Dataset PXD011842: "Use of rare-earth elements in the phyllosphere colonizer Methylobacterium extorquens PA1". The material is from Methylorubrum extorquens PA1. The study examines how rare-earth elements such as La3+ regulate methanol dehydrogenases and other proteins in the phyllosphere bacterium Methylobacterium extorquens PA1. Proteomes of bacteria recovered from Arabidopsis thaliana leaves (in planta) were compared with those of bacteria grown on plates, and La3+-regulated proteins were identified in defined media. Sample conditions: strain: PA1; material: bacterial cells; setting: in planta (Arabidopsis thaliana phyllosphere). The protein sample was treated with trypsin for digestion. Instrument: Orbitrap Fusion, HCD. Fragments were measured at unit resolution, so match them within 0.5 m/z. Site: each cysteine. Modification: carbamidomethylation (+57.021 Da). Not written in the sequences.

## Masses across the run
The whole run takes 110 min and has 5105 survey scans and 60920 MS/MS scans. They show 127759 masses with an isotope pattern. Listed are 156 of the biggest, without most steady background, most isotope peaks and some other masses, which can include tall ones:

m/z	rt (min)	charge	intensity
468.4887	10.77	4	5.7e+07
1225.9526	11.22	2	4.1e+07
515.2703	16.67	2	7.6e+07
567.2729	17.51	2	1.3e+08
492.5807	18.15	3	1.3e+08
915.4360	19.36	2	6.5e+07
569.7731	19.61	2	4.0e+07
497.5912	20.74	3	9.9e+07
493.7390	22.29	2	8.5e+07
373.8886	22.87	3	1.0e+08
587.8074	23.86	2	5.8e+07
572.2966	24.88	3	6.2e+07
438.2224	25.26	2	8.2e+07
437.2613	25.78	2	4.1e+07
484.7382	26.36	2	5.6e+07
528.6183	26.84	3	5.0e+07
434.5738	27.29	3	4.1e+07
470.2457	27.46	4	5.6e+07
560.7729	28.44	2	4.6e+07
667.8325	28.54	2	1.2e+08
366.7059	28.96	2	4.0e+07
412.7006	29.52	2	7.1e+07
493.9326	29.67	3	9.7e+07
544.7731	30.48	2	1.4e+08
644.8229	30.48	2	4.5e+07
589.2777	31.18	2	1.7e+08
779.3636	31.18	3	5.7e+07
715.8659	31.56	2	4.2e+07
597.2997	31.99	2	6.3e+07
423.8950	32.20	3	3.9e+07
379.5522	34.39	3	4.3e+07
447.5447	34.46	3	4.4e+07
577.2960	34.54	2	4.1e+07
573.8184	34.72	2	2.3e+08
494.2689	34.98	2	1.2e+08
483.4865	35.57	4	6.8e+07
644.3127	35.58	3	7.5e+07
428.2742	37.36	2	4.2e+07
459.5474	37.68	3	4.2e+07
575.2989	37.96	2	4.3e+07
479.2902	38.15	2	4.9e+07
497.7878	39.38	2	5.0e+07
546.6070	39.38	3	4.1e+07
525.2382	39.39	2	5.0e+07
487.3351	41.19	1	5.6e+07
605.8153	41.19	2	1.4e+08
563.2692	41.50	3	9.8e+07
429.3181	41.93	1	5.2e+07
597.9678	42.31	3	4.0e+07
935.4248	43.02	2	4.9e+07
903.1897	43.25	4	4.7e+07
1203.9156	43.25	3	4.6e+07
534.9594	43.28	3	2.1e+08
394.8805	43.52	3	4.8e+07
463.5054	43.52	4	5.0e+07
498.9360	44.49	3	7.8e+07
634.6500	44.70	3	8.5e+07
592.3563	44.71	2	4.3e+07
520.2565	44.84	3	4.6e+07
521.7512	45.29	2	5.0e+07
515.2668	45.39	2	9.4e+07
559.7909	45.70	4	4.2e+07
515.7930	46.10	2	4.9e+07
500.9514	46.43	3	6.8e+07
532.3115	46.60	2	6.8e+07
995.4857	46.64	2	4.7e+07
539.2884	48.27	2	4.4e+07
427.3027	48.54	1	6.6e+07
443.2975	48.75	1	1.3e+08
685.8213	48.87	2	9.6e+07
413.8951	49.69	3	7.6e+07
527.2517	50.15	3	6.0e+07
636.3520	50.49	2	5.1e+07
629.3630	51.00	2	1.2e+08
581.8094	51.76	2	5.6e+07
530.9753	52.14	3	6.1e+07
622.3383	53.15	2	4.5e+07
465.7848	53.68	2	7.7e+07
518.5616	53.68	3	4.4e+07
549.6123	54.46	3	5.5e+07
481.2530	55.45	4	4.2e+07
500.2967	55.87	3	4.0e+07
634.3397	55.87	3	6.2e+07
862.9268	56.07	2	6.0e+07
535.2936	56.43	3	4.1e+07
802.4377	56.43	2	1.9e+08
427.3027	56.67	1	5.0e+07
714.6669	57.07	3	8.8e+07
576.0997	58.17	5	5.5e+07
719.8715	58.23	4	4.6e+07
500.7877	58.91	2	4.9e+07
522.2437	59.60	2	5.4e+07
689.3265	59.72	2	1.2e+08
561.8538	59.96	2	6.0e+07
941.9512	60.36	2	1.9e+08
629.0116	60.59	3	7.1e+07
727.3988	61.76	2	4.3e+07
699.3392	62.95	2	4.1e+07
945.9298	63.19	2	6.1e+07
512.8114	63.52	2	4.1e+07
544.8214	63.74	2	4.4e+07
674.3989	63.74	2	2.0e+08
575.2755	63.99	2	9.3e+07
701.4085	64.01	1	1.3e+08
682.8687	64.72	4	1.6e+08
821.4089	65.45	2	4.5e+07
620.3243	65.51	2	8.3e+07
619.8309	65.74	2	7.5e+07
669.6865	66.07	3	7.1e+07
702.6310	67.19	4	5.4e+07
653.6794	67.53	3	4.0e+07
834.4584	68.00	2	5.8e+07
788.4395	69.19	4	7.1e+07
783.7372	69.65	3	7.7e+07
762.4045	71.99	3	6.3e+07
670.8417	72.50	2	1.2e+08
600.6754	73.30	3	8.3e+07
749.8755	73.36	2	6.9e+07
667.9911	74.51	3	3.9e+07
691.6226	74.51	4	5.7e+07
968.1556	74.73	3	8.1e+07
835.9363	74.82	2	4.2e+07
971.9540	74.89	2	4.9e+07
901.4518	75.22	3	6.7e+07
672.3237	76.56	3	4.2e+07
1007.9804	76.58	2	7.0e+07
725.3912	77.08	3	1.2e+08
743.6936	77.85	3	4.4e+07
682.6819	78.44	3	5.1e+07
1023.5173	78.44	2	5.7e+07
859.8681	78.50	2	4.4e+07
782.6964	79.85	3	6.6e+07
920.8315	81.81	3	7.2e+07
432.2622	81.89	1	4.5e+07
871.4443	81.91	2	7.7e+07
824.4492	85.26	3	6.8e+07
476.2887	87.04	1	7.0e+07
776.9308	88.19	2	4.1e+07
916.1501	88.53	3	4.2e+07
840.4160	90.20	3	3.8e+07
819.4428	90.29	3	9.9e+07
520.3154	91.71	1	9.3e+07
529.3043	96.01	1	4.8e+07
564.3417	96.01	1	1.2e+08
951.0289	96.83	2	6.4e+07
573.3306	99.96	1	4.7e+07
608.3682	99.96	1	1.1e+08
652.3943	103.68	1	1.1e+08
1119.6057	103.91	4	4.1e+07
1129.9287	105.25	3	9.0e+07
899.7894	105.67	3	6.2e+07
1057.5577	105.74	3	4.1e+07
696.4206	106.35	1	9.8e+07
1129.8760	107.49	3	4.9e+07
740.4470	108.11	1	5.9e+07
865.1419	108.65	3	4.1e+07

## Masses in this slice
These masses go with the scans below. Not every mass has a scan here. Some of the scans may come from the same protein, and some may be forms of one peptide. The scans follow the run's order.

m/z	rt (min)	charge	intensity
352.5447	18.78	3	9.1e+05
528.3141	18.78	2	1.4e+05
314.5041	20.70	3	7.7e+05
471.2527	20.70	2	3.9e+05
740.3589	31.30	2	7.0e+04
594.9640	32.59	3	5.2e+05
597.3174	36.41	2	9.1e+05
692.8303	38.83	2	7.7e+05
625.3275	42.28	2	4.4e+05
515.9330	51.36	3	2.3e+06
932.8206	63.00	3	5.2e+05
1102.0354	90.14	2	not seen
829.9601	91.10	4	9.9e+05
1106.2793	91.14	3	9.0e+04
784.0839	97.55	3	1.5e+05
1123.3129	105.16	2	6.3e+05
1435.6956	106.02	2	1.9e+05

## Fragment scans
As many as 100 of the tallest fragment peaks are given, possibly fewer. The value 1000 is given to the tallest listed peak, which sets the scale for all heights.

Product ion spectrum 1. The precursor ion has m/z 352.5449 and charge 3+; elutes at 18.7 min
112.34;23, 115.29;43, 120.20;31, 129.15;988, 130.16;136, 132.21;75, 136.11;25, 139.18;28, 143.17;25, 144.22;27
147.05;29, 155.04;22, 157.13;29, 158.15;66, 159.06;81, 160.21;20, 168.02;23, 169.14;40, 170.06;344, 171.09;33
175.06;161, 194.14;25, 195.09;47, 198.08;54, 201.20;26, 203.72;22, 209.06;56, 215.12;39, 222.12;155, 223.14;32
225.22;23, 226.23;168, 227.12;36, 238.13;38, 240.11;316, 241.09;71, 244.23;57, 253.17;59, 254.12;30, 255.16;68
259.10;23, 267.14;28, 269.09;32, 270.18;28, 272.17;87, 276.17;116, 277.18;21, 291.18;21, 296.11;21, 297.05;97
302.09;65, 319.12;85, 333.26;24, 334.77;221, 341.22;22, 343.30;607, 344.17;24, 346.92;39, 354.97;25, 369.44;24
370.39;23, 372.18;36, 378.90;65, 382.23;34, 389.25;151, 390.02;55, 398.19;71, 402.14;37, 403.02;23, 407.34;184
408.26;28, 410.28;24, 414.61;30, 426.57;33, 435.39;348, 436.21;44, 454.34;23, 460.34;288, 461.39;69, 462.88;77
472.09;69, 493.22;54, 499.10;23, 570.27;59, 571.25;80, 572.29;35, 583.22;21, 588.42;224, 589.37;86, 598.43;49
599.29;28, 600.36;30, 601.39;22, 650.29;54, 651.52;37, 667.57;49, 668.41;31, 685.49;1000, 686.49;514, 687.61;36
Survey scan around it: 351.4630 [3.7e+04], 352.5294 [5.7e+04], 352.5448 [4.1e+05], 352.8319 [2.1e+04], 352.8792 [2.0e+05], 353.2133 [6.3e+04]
Annotation: 175.06 is y1, 222.12 is y4-NH3(2+) or y4-H2O(2+), 272.17 is y7(3+), 276.17 is y2, 343.30 is a3 or y6(2+), 389.25 is y3, 407.34 is y7(2+), 460.34 is y4, 461.39 is y4 13C, 588.42 is y5, 589.37 is y5 13C, 685.49 is y6, 686.49 is y6 13C
Possible peptides:
- IEKPQALTR: 99%
Source protein: Pyruvate kinase (pyk, A0A1S1P7P5, Methylorubrum extorquens)

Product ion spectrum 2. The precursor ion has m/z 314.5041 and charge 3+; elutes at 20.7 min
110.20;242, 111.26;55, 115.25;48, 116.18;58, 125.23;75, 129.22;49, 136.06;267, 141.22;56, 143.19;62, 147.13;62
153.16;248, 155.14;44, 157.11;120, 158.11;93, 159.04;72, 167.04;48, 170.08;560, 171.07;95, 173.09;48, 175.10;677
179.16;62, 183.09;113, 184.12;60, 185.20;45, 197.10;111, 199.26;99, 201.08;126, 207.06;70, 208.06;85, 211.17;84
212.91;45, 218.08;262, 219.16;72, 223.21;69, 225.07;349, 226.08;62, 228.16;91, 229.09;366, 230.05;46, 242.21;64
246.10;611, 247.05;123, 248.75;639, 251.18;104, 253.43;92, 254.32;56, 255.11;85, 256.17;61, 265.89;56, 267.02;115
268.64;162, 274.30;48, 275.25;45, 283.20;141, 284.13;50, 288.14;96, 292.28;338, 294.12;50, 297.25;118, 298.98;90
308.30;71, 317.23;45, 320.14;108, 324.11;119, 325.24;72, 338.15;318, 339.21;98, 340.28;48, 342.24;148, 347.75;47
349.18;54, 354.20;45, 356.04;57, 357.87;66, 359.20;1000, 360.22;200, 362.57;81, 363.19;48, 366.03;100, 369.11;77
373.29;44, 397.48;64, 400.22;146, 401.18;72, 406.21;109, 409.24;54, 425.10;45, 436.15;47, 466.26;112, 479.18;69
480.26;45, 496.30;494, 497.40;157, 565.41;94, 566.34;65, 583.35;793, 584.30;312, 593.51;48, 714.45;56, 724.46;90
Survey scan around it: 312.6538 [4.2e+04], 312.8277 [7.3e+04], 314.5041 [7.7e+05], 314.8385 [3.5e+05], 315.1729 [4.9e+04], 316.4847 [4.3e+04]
Annotation: 110.20 is Imm-H, 157.11 is y1-H2O, 175.10 is y1, 228.16 is b2, 229.09 is y2-NH3, 246.10 is y2, 248.75 is y4(2+), 283.20 is b5-H2O(2+) or y5-H2O(2+), 292.28 is y5(2+) or b5(2+), 342.24 is y3-NH3 or b3-NH3, 359.20 is y3 or b3, 496.30 is y4, 497.40 is y4 13C, 583.35 is y5, 584.30 is y5 13C, 714.45 is y6
Possible peptides:
- INMSHLAR: 99%
Source protein: Pyruvate kinase (pyk, A0A1S1P7P5, Methylorubrum extorquens)

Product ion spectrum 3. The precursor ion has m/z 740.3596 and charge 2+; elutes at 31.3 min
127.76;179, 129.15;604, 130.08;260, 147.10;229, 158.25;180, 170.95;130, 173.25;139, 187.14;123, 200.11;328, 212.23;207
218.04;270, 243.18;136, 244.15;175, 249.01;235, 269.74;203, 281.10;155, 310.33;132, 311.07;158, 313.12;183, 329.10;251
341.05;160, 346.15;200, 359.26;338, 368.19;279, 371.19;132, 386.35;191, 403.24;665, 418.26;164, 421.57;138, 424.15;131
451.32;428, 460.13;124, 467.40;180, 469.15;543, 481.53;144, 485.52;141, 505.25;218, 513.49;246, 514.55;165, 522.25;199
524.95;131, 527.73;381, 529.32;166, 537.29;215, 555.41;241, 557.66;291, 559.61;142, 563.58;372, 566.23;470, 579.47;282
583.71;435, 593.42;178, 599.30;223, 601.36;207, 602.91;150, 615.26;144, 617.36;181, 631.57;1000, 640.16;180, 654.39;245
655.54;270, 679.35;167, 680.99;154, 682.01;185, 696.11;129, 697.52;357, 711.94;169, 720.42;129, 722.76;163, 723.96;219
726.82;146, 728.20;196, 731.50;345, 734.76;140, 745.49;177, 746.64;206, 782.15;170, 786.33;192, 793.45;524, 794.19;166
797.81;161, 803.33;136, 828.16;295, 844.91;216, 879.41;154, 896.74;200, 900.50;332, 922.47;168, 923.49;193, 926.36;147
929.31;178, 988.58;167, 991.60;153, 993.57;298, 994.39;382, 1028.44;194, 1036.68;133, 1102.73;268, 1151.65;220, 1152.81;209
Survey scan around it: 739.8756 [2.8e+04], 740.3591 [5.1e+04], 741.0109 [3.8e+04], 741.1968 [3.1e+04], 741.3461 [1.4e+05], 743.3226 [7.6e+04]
Annotation: 129.15 is y1-H2O, 147.10 is y1, 200.11 is y2-H2O, 218.04 is y2, 311.07 is b3-H2O, 329.10 is b3, 346.15 is y3, 368.19 is b4-H2O, 386.35 is b4 or y4-NH3, 403.24 is y4, 469.15 is b5-H2O, 566.23 is y5, 679.35 is y6, 731.50 is precursor-H2O(2+), 793.45 is y7, 922.47 is y8, 993.57 is y9, 1151.65 is y11
Possible peptides:
- EAQGTAENLYGQAK: 99%
Source protein: DUF883 family protein (KEC54_01730, A0AAX3WGD2, Methylorubrum extorquens)

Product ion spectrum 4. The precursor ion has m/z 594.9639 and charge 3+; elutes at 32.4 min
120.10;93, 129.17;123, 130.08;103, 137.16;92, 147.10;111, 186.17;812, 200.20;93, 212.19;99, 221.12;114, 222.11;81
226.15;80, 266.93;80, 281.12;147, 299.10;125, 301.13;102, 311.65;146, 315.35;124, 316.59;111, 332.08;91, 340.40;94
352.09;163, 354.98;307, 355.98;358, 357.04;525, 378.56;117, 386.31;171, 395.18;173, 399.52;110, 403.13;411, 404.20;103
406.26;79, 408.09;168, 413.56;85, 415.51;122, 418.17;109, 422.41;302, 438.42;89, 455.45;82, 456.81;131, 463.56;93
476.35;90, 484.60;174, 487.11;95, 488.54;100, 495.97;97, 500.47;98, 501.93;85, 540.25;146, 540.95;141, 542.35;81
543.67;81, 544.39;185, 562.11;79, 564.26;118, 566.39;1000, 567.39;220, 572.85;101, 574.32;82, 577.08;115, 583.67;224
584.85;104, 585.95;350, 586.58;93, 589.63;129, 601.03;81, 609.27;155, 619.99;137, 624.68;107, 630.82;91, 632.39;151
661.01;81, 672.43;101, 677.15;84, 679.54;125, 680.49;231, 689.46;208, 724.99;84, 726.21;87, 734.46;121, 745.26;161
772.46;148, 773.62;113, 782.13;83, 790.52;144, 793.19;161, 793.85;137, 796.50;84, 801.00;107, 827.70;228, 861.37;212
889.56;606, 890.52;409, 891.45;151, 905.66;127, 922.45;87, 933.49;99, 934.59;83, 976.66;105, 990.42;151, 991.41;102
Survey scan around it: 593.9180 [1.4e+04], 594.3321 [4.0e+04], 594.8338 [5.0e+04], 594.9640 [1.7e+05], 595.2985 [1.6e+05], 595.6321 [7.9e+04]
Compared with scan 3, this peptide measures about 303.17 Da heavier. The peaks in common include scan 3's y1, y4, y5, y7 and y8. Shifted by that mass: that scan's b3 to 632.39 (b5 here).
Annotation: 147.10 is y1, 403.13 is y4, 404.20 is y4 13C, 422.41 is b8-H2O(2+), 495.97 is b9(2+), 566.39 is y5, 567.39 is y5 13C, 609.27 is b11(2+), 632.39 is b5, 793.19 is y7, 861.37 is b8, 922.45 is y8, 990.42 is b9, 991.41 is b9 13C
Possible peptides:
- FREAQGTAENLYGQAK: 99%
Source protein: DUF883 family protein (KEC54_01730, A0AAX3WGD2, Methylorubrum extorquens)

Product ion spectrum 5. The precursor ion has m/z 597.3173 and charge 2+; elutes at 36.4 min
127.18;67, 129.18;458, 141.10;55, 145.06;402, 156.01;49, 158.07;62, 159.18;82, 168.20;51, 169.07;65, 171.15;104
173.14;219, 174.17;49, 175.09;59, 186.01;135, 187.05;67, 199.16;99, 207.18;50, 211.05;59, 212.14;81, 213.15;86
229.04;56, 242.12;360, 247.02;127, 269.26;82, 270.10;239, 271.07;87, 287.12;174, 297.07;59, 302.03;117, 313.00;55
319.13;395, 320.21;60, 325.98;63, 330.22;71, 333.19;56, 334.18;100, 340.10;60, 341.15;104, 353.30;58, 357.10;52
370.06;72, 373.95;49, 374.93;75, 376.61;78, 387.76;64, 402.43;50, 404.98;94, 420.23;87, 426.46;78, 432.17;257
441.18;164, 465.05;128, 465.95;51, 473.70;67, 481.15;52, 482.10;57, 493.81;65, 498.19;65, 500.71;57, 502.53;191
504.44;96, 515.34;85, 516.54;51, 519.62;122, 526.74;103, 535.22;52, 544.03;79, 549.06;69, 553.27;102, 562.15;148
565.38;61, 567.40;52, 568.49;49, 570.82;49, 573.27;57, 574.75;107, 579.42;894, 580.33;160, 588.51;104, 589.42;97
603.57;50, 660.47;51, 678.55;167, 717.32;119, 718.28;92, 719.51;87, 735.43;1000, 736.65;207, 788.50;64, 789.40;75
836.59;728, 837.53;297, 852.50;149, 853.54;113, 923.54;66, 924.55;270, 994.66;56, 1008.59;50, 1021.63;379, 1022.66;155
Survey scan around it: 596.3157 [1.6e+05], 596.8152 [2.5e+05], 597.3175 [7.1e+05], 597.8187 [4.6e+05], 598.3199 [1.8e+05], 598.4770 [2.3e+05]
Annotation: 145.06 is a2, 158.07 is y1-NH3, 173.14 is b2, 175.09 is y1, 212.14 is b3-H2O, 319.13 is y3, 330.22 is a4, 341.15 is b4-NH3, 432.17 is y4, 441.18 is b5-H2O, 579.42 is y5, 580.33 is y5 13C, 588.51 is precursor-H2O(2+), 660.47 is y6-H2O, 678.55 is y6, 735.43 is y7, 836.59 is y8, 837.53 is y8 13C, 1021.63 is y10, 1022.66 is y10 13C
Possible peptides:
- ATGQTGVFISGR: 99%
Source protein: EBNA-1 nuclear protein (TK0001_3127, A0A2N9AR03, Methylorubrum extorquens)

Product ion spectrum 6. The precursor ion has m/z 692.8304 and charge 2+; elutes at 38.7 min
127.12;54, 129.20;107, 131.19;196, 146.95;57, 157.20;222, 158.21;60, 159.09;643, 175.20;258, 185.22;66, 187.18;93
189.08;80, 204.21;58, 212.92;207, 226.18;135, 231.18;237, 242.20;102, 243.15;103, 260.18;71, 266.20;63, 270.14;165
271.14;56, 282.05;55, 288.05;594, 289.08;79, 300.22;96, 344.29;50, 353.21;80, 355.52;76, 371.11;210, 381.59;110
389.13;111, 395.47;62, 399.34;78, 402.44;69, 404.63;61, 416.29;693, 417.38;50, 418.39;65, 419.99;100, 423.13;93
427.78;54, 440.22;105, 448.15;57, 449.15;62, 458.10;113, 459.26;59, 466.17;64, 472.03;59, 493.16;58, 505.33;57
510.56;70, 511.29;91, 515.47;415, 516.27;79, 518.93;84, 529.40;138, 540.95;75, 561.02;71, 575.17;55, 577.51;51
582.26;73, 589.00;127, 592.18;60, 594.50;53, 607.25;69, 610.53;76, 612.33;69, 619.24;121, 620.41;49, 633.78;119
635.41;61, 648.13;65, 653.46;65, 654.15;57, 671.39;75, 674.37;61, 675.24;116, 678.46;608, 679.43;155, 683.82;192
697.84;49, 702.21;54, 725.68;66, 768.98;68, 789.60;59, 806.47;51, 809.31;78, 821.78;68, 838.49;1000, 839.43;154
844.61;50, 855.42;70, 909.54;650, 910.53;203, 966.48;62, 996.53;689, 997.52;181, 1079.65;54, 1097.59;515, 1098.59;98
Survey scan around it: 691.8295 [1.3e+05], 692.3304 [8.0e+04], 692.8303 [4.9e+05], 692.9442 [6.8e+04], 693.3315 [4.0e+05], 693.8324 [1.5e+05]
Annotation: 131.19 is a2, 157.20 is y1-H2O, 159.09 is b2, 175.20 is y1, 260.18 is a3, 270.14 is b3-H2O, 288.05 is b3, 389.13 is b4, 399.34 is y3-NH3, 416.29 is y3, 417.38 is y3 13C, 419.99 is y6(2+), 515.47 is y4, 678.46 is y5, 679.43 is y5 13C, 683.82 is precursor-H2O(2+), 838.49 is y6, 839.43 is y6 13C, 909.54 is y7, 910.53 is y7 13C, 996.53 is y8, 997.52 is y8 13C, 1097.59 is y9, 1098.59 is y9 13C
Possible peptides:
- TGETSACYVQIR: 99%
Source protein: Uncharacterized protein (KEC54_12945, A0AAX3WLJ1, Methylorubrum extorquens)

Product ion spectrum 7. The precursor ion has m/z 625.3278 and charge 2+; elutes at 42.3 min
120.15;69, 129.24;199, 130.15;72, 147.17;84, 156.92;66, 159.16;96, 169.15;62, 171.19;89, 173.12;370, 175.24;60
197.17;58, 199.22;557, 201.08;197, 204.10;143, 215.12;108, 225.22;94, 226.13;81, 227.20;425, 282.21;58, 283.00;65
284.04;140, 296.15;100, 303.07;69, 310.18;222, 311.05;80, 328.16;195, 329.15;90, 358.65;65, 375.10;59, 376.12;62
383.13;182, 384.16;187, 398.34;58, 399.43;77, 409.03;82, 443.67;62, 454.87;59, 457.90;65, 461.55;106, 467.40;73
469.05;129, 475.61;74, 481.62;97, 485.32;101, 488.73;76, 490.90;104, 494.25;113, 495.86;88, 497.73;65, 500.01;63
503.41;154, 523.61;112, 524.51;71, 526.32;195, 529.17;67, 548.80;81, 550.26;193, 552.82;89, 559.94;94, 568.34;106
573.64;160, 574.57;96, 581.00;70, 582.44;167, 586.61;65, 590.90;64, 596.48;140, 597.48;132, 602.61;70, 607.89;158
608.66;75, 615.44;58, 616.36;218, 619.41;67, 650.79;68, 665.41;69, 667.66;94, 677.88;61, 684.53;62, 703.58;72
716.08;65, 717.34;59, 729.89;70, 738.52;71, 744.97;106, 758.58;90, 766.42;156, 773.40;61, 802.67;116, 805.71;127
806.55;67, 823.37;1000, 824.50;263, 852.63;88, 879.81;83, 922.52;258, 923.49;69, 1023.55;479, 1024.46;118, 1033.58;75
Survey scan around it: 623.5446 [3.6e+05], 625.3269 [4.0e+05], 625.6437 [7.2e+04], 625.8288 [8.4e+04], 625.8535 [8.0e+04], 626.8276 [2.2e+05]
Annotation: 147.17 is y1, 199.22 is a2, 204.10 is y2, 227.20 is b2, 303.07 is y3, 310.18 is b3-H2O, 328.16 is b3, 399.43 is a4, 550.26 is y5, 616.36 is precursor-H2O(2+), 665.41 is y6, 766.42 is y7, 823.37 is y8, 824.50 is y8 13C, 922.52 is y9, 923.49 is y9 13C, 1023.55 is y10, 1024.46 is y10 13C
Possible peptides:
- LLTVGTDCSVGK: 99%
Source protein: EBNA-1 nuclear protein (TK0001_3127, A0A2N9AR03, Methylorubrum extorquens)

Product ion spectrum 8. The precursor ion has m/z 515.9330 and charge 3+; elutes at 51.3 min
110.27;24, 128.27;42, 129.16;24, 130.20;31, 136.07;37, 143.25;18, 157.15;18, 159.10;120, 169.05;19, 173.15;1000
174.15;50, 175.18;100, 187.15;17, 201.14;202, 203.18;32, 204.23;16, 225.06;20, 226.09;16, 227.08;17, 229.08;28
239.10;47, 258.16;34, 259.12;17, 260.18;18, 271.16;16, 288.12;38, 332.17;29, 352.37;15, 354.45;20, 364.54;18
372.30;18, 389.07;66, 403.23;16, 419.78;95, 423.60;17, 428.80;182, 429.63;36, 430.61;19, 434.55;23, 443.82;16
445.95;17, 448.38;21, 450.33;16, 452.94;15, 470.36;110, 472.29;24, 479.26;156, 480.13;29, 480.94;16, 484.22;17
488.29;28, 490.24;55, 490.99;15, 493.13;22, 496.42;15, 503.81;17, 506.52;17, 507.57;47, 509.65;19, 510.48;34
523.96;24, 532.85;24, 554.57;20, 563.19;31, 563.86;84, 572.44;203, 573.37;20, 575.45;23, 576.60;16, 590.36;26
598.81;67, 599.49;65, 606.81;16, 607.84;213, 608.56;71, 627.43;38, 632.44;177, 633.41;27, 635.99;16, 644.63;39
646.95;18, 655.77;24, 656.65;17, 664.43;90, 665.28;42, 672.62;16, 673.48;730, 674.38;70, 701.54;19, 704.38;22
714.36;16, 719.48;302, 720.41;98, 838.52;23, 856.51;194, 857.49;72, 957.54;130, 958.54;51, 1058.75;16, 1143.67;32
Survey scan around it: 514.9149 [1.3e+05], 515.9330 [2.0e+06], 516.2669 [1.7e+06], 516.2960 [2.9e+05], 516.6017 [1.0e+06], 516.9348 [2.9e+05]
Annotation: 159.10 is Imm-W, 173.15 is a2, 175.18 is y1, 201.14 is b2, 332.17 is b3, 419.78 is y8-H2O(2+), 428.80 is y8(2+), 470.36 is y4-H2O or y9-H2O(2+), 479.26 is y9(2+), 488.29 is y4, 572.44 is y10(2+), 575.45 is y5, 607.84 is y11(2+), 632.44 is y6, 633.41 is y6 13C, 664.43 is y12-H2O(2+), 673.48 is y12(2+), 719.48 is y7, 720.41 is y7 13C, 838.52 is y8-H2O, 856.51 is y8, 857.49 is y8 13C, 957.54 is y9, 958.54 is y9 13C, 1143.67 is y10
Possible peptides:
- SIMAWTHSGSTVLR: 98%
Source protein: Pyruvate kinase (pyk, A0A1S1P7P5, Methylorubrum extorquens)

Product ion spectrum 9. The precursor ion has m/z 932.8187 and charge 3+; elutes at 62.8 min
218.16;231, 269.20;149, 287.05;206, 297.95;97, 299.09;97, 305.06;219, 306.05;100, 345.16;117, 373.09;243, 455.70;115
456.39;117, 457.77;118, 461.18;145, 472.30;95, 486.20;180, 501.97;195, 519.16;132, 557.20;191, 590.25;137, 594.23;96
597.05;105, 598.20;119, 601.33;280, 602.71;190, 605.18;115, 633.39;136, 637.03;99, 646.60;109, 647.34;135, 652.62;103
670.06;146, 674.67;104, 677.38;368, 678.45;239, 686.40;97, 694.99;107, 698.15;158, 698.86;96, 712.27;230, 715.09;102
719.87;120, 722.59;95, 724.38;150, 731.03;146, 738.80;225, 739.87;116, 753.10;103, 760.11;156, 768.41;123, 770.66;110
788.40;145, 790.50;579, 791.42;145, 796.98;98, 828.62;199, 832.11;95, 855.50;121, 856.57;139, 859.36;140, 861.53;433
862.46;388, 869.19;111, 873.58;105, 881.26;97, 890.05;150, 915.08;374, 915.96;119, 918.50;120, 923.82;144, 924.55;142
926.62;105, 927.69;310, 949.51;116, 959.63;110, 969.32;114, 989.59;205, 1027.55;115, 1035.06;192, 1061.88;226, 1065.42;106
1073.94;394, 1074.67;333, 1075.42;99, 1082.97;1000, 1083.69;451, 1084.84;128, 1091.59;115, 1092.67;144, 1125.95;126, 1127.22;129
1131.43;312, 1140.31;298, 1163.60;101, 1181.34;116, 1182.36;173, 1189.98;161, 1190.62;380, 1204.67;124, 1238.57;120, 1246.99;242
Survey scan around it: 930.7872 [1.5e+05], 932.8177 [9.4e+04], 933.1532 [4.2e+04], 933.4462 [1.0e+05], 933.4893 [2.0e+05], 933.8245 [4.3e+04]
Annotation: 218.16 is b2, 633.39 is b6, 677.38 is y6, 790.50 is y7, 791.42 is y7 13C, 796.98 is b16(2+), 861.53 is y8, 989.59 is y9, 1082.97 is y21(2+), 1190.62 is y23(2+), 1204.67 is y11, 1246.99 is y24(2+)
Possible peptides:
- CGSLTNPGIRPVGIAVNTQALSESQAR: 99%
Source protein: EBNA-1 nuclear protein (TK0001_3127, A0A2N9AR03, Methylorubrum extorquens)

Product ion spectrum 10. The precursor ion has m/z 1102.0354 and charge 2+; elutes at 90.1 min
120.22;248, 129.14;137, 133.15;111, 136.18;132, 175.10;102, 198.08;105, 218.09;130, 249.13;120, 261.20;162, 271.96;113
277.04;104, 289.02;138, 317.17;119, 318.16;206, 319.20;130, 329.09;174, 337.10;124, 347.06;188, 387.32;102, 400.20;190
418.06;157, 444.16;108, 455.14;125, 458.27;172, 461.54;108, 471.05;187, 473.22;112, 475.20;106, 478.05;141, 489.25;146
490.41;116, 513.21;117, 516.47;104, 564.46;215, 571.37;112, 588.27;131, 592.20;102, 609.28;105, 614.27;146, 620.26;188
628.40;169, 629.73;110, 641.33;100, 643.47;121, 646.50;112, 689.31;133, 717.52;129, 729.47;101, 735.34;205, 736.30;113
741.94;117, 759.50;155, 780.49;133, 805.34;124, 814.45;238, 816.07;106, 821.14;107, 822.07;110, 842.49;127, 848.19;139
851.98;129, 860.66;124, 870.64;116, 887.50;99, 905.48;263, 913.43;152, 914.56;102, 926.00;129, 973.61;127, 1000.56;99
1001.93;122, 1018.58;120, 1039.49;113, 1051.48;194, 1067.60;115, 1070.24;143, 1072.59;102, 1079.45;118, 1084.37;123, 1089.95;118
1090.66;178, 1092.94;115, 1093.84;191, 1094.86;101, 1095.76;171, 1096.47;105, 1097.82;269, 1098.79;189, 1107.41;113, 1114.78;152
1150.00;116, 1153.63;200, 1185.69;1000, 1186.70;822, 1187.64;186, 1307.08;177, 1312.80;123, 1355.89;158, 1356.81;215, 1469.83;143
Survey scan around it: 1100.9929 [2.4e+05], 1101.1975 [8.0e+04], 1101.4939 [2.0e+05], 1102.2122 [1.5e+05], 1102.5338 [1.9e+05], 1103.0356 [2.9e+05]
Annotation: 129.14 is y1-H2O, 218.09 is y2, 261.20 is b2, 317.17 is y3, 318.16 is b3, 478.05 is b4, 592.20 is a6, 620.26 is b6, 628.40 is y6-H2O, 646.50 is y6, 735.34 is b7, 736.30 is b7 13C, 759.50 is y7, 842.49 is y8-H2O, 860.66 is y8, 905.48 is b9, 973.61 is y9, 1000.56 is b10-H2O, 1018.58 is b10, 1185.69 is y11, 1186.70 is y11 13C, 1355.89 is y13
Possible peptides:
- MEGCAADLGIPDLTLEEAVAK: 99%
Source protein: EBNA-1 nuclear protein (TK0001_3127, A0A2N9AR03, Methylorubrum extorquens)

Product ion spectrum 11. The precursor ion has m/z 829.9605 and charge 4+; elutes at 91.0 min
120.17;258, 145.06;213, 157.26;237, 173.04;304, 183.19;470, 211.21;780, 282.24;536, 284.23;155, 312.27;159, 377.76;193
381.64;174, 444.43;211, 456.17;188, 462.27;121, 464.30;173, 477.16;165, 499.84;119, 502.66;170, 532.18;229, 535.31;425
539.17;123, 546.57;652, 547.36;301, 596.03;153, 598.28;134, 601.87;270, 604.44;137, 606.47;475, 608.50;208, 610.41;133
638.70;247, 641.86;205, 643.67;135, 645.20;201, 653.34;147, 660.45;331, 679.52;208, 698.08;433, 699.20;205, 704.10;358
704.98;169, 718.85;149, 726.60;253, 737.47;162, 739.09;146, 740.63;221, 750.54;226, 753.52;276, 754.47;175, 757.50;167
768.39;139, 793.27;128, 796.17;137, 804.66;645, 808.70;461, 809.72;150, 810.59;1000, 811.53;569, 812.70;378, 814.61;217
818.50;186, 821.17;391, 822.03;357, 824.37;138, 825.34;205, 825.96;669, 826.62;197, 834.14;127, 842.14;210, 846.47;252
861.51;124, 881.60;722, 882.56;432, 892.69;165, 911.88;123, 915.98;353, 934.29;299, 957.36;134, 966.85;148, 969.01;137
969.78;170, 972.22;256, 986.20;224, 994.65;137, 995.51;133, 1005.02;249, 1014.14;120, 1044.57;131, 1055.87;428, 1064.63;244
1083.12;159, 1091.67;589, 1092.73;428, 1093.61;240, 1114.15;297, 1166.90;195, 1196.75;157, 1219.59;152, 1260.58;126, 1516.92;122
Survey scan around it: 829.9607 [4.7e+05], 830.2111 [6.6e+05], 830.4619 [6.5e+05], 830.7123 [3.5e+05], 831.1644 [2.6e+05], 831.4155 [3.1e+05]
Annotation: 120.17 is Imm-F, 157.26 is y1-H2O, 173.04 is b2, 464.30 is y4, 535.31 is y5, 546.57 is y11(2+), 596.03 is y12(2+), 606.47 is y6, 638.70 is b19(3+), 753.52 is y7, 754.47 is y7 13C, 810.59 is y8, 811.53 is y8 13C, 814.61 is b9-H2O, 881.60 is y9, 882.56 is y9 13C, 957.36 is b19(2+), 994.65 is y10, 1044.57 is b11-NH3, 1091.67 is y11, 1092.73 is y11 13C
Possible peptides:
- TATSLTVSATKPDAKEPTIITVPLAGFAAAFAR: 90%
Source protein: Invasion associated locus B family protein (KEC54_16965, A0AAX3WC45, Methylorubrum extorquens)

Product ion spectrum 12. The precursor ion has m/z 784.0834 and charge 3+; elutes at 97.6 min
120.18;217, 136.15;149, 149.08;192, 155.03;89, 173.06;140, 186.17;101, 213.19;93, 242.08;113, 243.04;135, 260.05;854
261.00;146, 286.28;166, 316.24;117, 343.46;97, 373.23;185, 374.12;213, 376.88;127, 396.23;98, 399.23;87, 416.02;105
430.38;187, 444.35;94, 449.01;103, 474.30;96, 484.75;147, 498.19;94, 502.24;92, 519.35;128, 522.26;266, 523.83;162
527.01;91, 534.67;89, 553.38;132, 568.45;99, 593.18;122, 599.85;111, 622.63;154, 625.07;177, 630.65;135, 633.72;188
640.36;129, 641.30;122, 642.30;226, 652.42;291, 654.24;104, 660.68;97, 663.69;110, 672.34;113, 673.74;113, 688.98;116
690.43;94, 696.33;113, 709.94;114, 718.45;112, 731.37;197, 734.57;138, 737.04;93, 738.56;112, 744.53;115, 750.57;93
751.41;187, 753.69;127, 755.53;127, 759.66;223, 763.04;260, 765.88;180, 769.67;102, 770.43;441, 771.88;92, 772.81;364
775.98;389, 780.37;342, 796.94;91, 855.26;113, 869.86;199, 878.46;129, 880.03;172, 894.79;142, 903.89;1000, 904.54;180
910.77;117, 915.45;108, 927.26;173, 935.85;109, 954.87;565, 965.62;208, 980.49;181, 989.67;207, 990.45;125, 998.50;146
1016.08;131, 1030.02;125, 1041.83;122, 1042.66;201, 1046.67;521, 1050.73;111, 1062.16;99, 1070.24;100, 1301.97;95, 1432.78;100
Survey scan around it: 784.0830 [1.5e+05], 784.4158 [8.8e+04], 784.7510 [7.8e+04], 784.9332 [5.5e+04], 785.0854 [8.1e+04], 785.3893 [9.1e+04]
Annotation: 120.18 is Imm-F, 136.15 is Imm-Y, 242.08 is b2-H2O, 243.04 is b2-NH3, 260.05 is b2, 373.23 is b3, 642.30 is b6, 770.43 is y7, 903.89 is y16(2+), 989.67 is y18(2+), 1432.78 is y13
Possible peptides:
- MQIATPYLMFLGDVPDRLAAK: 99%
Source protein: EBNA-1 nuclear protein (TK0001_3127, A0A2N9AR03, Methylorubrum extorquens)

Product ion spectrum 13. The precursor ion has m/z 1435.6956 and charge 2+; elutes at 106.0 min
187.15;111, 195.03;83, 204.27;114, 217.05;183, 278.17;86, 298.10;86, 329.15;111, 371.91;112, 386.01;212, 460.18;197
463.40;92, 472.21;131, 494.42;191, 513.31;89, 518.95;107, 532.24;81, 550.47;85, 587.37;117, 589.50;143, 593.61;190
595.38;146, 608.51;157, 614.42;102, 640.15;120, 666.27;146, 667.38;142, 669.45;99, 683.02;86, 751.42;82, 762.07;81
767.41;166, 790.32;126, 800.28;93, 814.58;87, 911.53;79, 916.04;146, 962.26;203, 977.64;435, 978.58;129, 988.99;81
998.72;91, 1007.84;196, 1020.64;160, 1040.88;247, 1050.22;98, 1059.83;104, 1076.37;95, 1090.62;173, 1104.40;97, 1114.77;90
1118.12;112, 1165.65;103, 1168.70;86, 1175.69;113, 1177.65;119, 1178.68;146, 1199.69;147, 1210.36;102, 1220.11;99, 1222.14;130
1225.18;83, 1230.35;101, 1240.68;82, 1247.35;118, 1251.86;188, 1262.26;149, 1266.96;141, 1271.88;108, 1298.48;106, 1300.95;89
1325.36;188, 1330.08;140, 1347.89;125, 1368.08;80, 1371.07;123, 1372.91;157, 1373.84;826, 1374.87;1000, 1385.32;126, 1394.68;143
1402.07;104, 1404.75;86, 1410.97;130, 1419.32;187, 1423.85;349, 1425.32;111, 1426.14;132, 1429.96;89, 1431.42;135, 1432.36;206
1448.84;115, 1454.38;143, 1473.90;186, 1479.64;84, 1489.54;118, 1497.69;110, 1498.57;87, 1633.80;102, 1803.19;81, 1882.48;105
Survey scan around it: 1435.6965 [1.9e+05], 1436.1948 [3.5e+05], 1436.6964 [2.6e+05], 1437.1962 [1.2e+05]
Annotation: 278.17 is y2, 460.18 is b5, 494.42 is y4, 589.50 is b6-H2O, 595.38 is y5, 666.27 is y6, 767.41 is b7, 977.64 is y9, 978.58 is y9 13C, 1090.62 is y10, 1177.65 is y11, 1373.84 is y13, 1479.64 is b14-H2O, 1497.69 is b14, 1498.57 is b14 13C, 1803.19 is y17
Possible peptides:
- GAPFSFCVSDGCLVPVSLPTLATDTMK: 90%
Source protein: Invasion associated locus B family protein (KEC54_16965, A0AAX3WC45, Methylorubrum extorquens)

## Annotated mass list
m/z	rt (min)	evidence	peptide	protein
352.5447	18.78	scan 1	IEKPQALTR	pyk
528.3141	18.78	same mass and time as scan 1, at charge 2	IEKPQALTR	pyk
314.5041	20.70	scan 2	INMSHLAR	pyk
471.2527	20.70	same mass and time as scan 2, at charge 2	INMSHLAR	pyk
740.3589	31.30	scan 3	EAQGTAENLYGQAK	DUF883 family protein (A0AAX3WGD2)
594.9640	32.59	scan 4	FREAQGTAENLYGQAK	DUF883 family protein (A0AAX3WGD2)
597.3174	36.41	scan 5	ATGQTGVFISGR	EBNA-1 nuclear protein (A0A2N9AR03)
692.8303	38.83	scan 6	TGETSACYVQIR	Uncharacterized protein (A0AAX3WLJ1)
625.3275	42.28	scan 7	LLTVGTDCSVGK	EBNA-1 nuclear protein (A0A2N9AR03)
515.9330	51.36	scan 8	SIMAWTHSGSTVLR	pyk
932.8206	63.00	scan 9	CGSLTNPGIRPVGIAVNTQALSESQAR	EBNA-1 nuclear protein (A0A2N9AR03)
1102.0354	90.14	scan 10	MEGCAADLGIPDLTLEEAVAK	EBNA-1 nuclear protein (A0A2N9AR03)
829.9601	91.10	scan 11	TATSLTVSATKPDAKEPTIITVPLAGFAAAFAR	Invasion associated locus B family protein (A0AAX3WC45)
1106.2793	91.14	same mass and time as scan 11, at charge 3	TATSLTVSATKPDAKEPTIITVPLAGFAAAFAR	Invasion associated locus B family protein (A0AAX3WC45)
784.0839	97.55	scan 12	MQIATPYLMFLGDVPDRLAAK	EBNA-1 nuclear protein (A0A2N9AR03)
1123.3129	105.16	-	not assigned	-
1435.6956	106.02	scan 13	GAPFSFCVSDGCLVPVSLPTLATDTMK	Invasion associated locus B family protein (A0AAX3WC45)

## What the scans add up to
- Scans 1, 2 and 8: 3 peptides of Pyruvate kinase (pyk, A0A1S1P7P5, Methylorubrum extorquens). These scans cover residues 36-43, 218-226 and 372-385 of its 478 residues.
- Scans 3 and 4: 2 peptides of DUF883 family protein (KEC54_01730, A0AAX3WGD2, Methylorubrum extorquens). These scans cover residues 37-52 of its 113 residues.
- Scans 5, 7, 9, 10 and 12: 5 peptides of EBNA-1 nuclear protein (TK0001_3127, A0A2N9AR03, Methylorubrum extorquens). These scans cover residues 1-21, 40-60, 142-153, 175-186 and 275-301 of its 336 residues.
- Scans 11 and 13: 2 peptides of Invasion associated locus B family protein (KEC54_16965, A0AAX3WC45, Methylorubrum extorquens). These scans cover residues 164-223 of its 229 residues.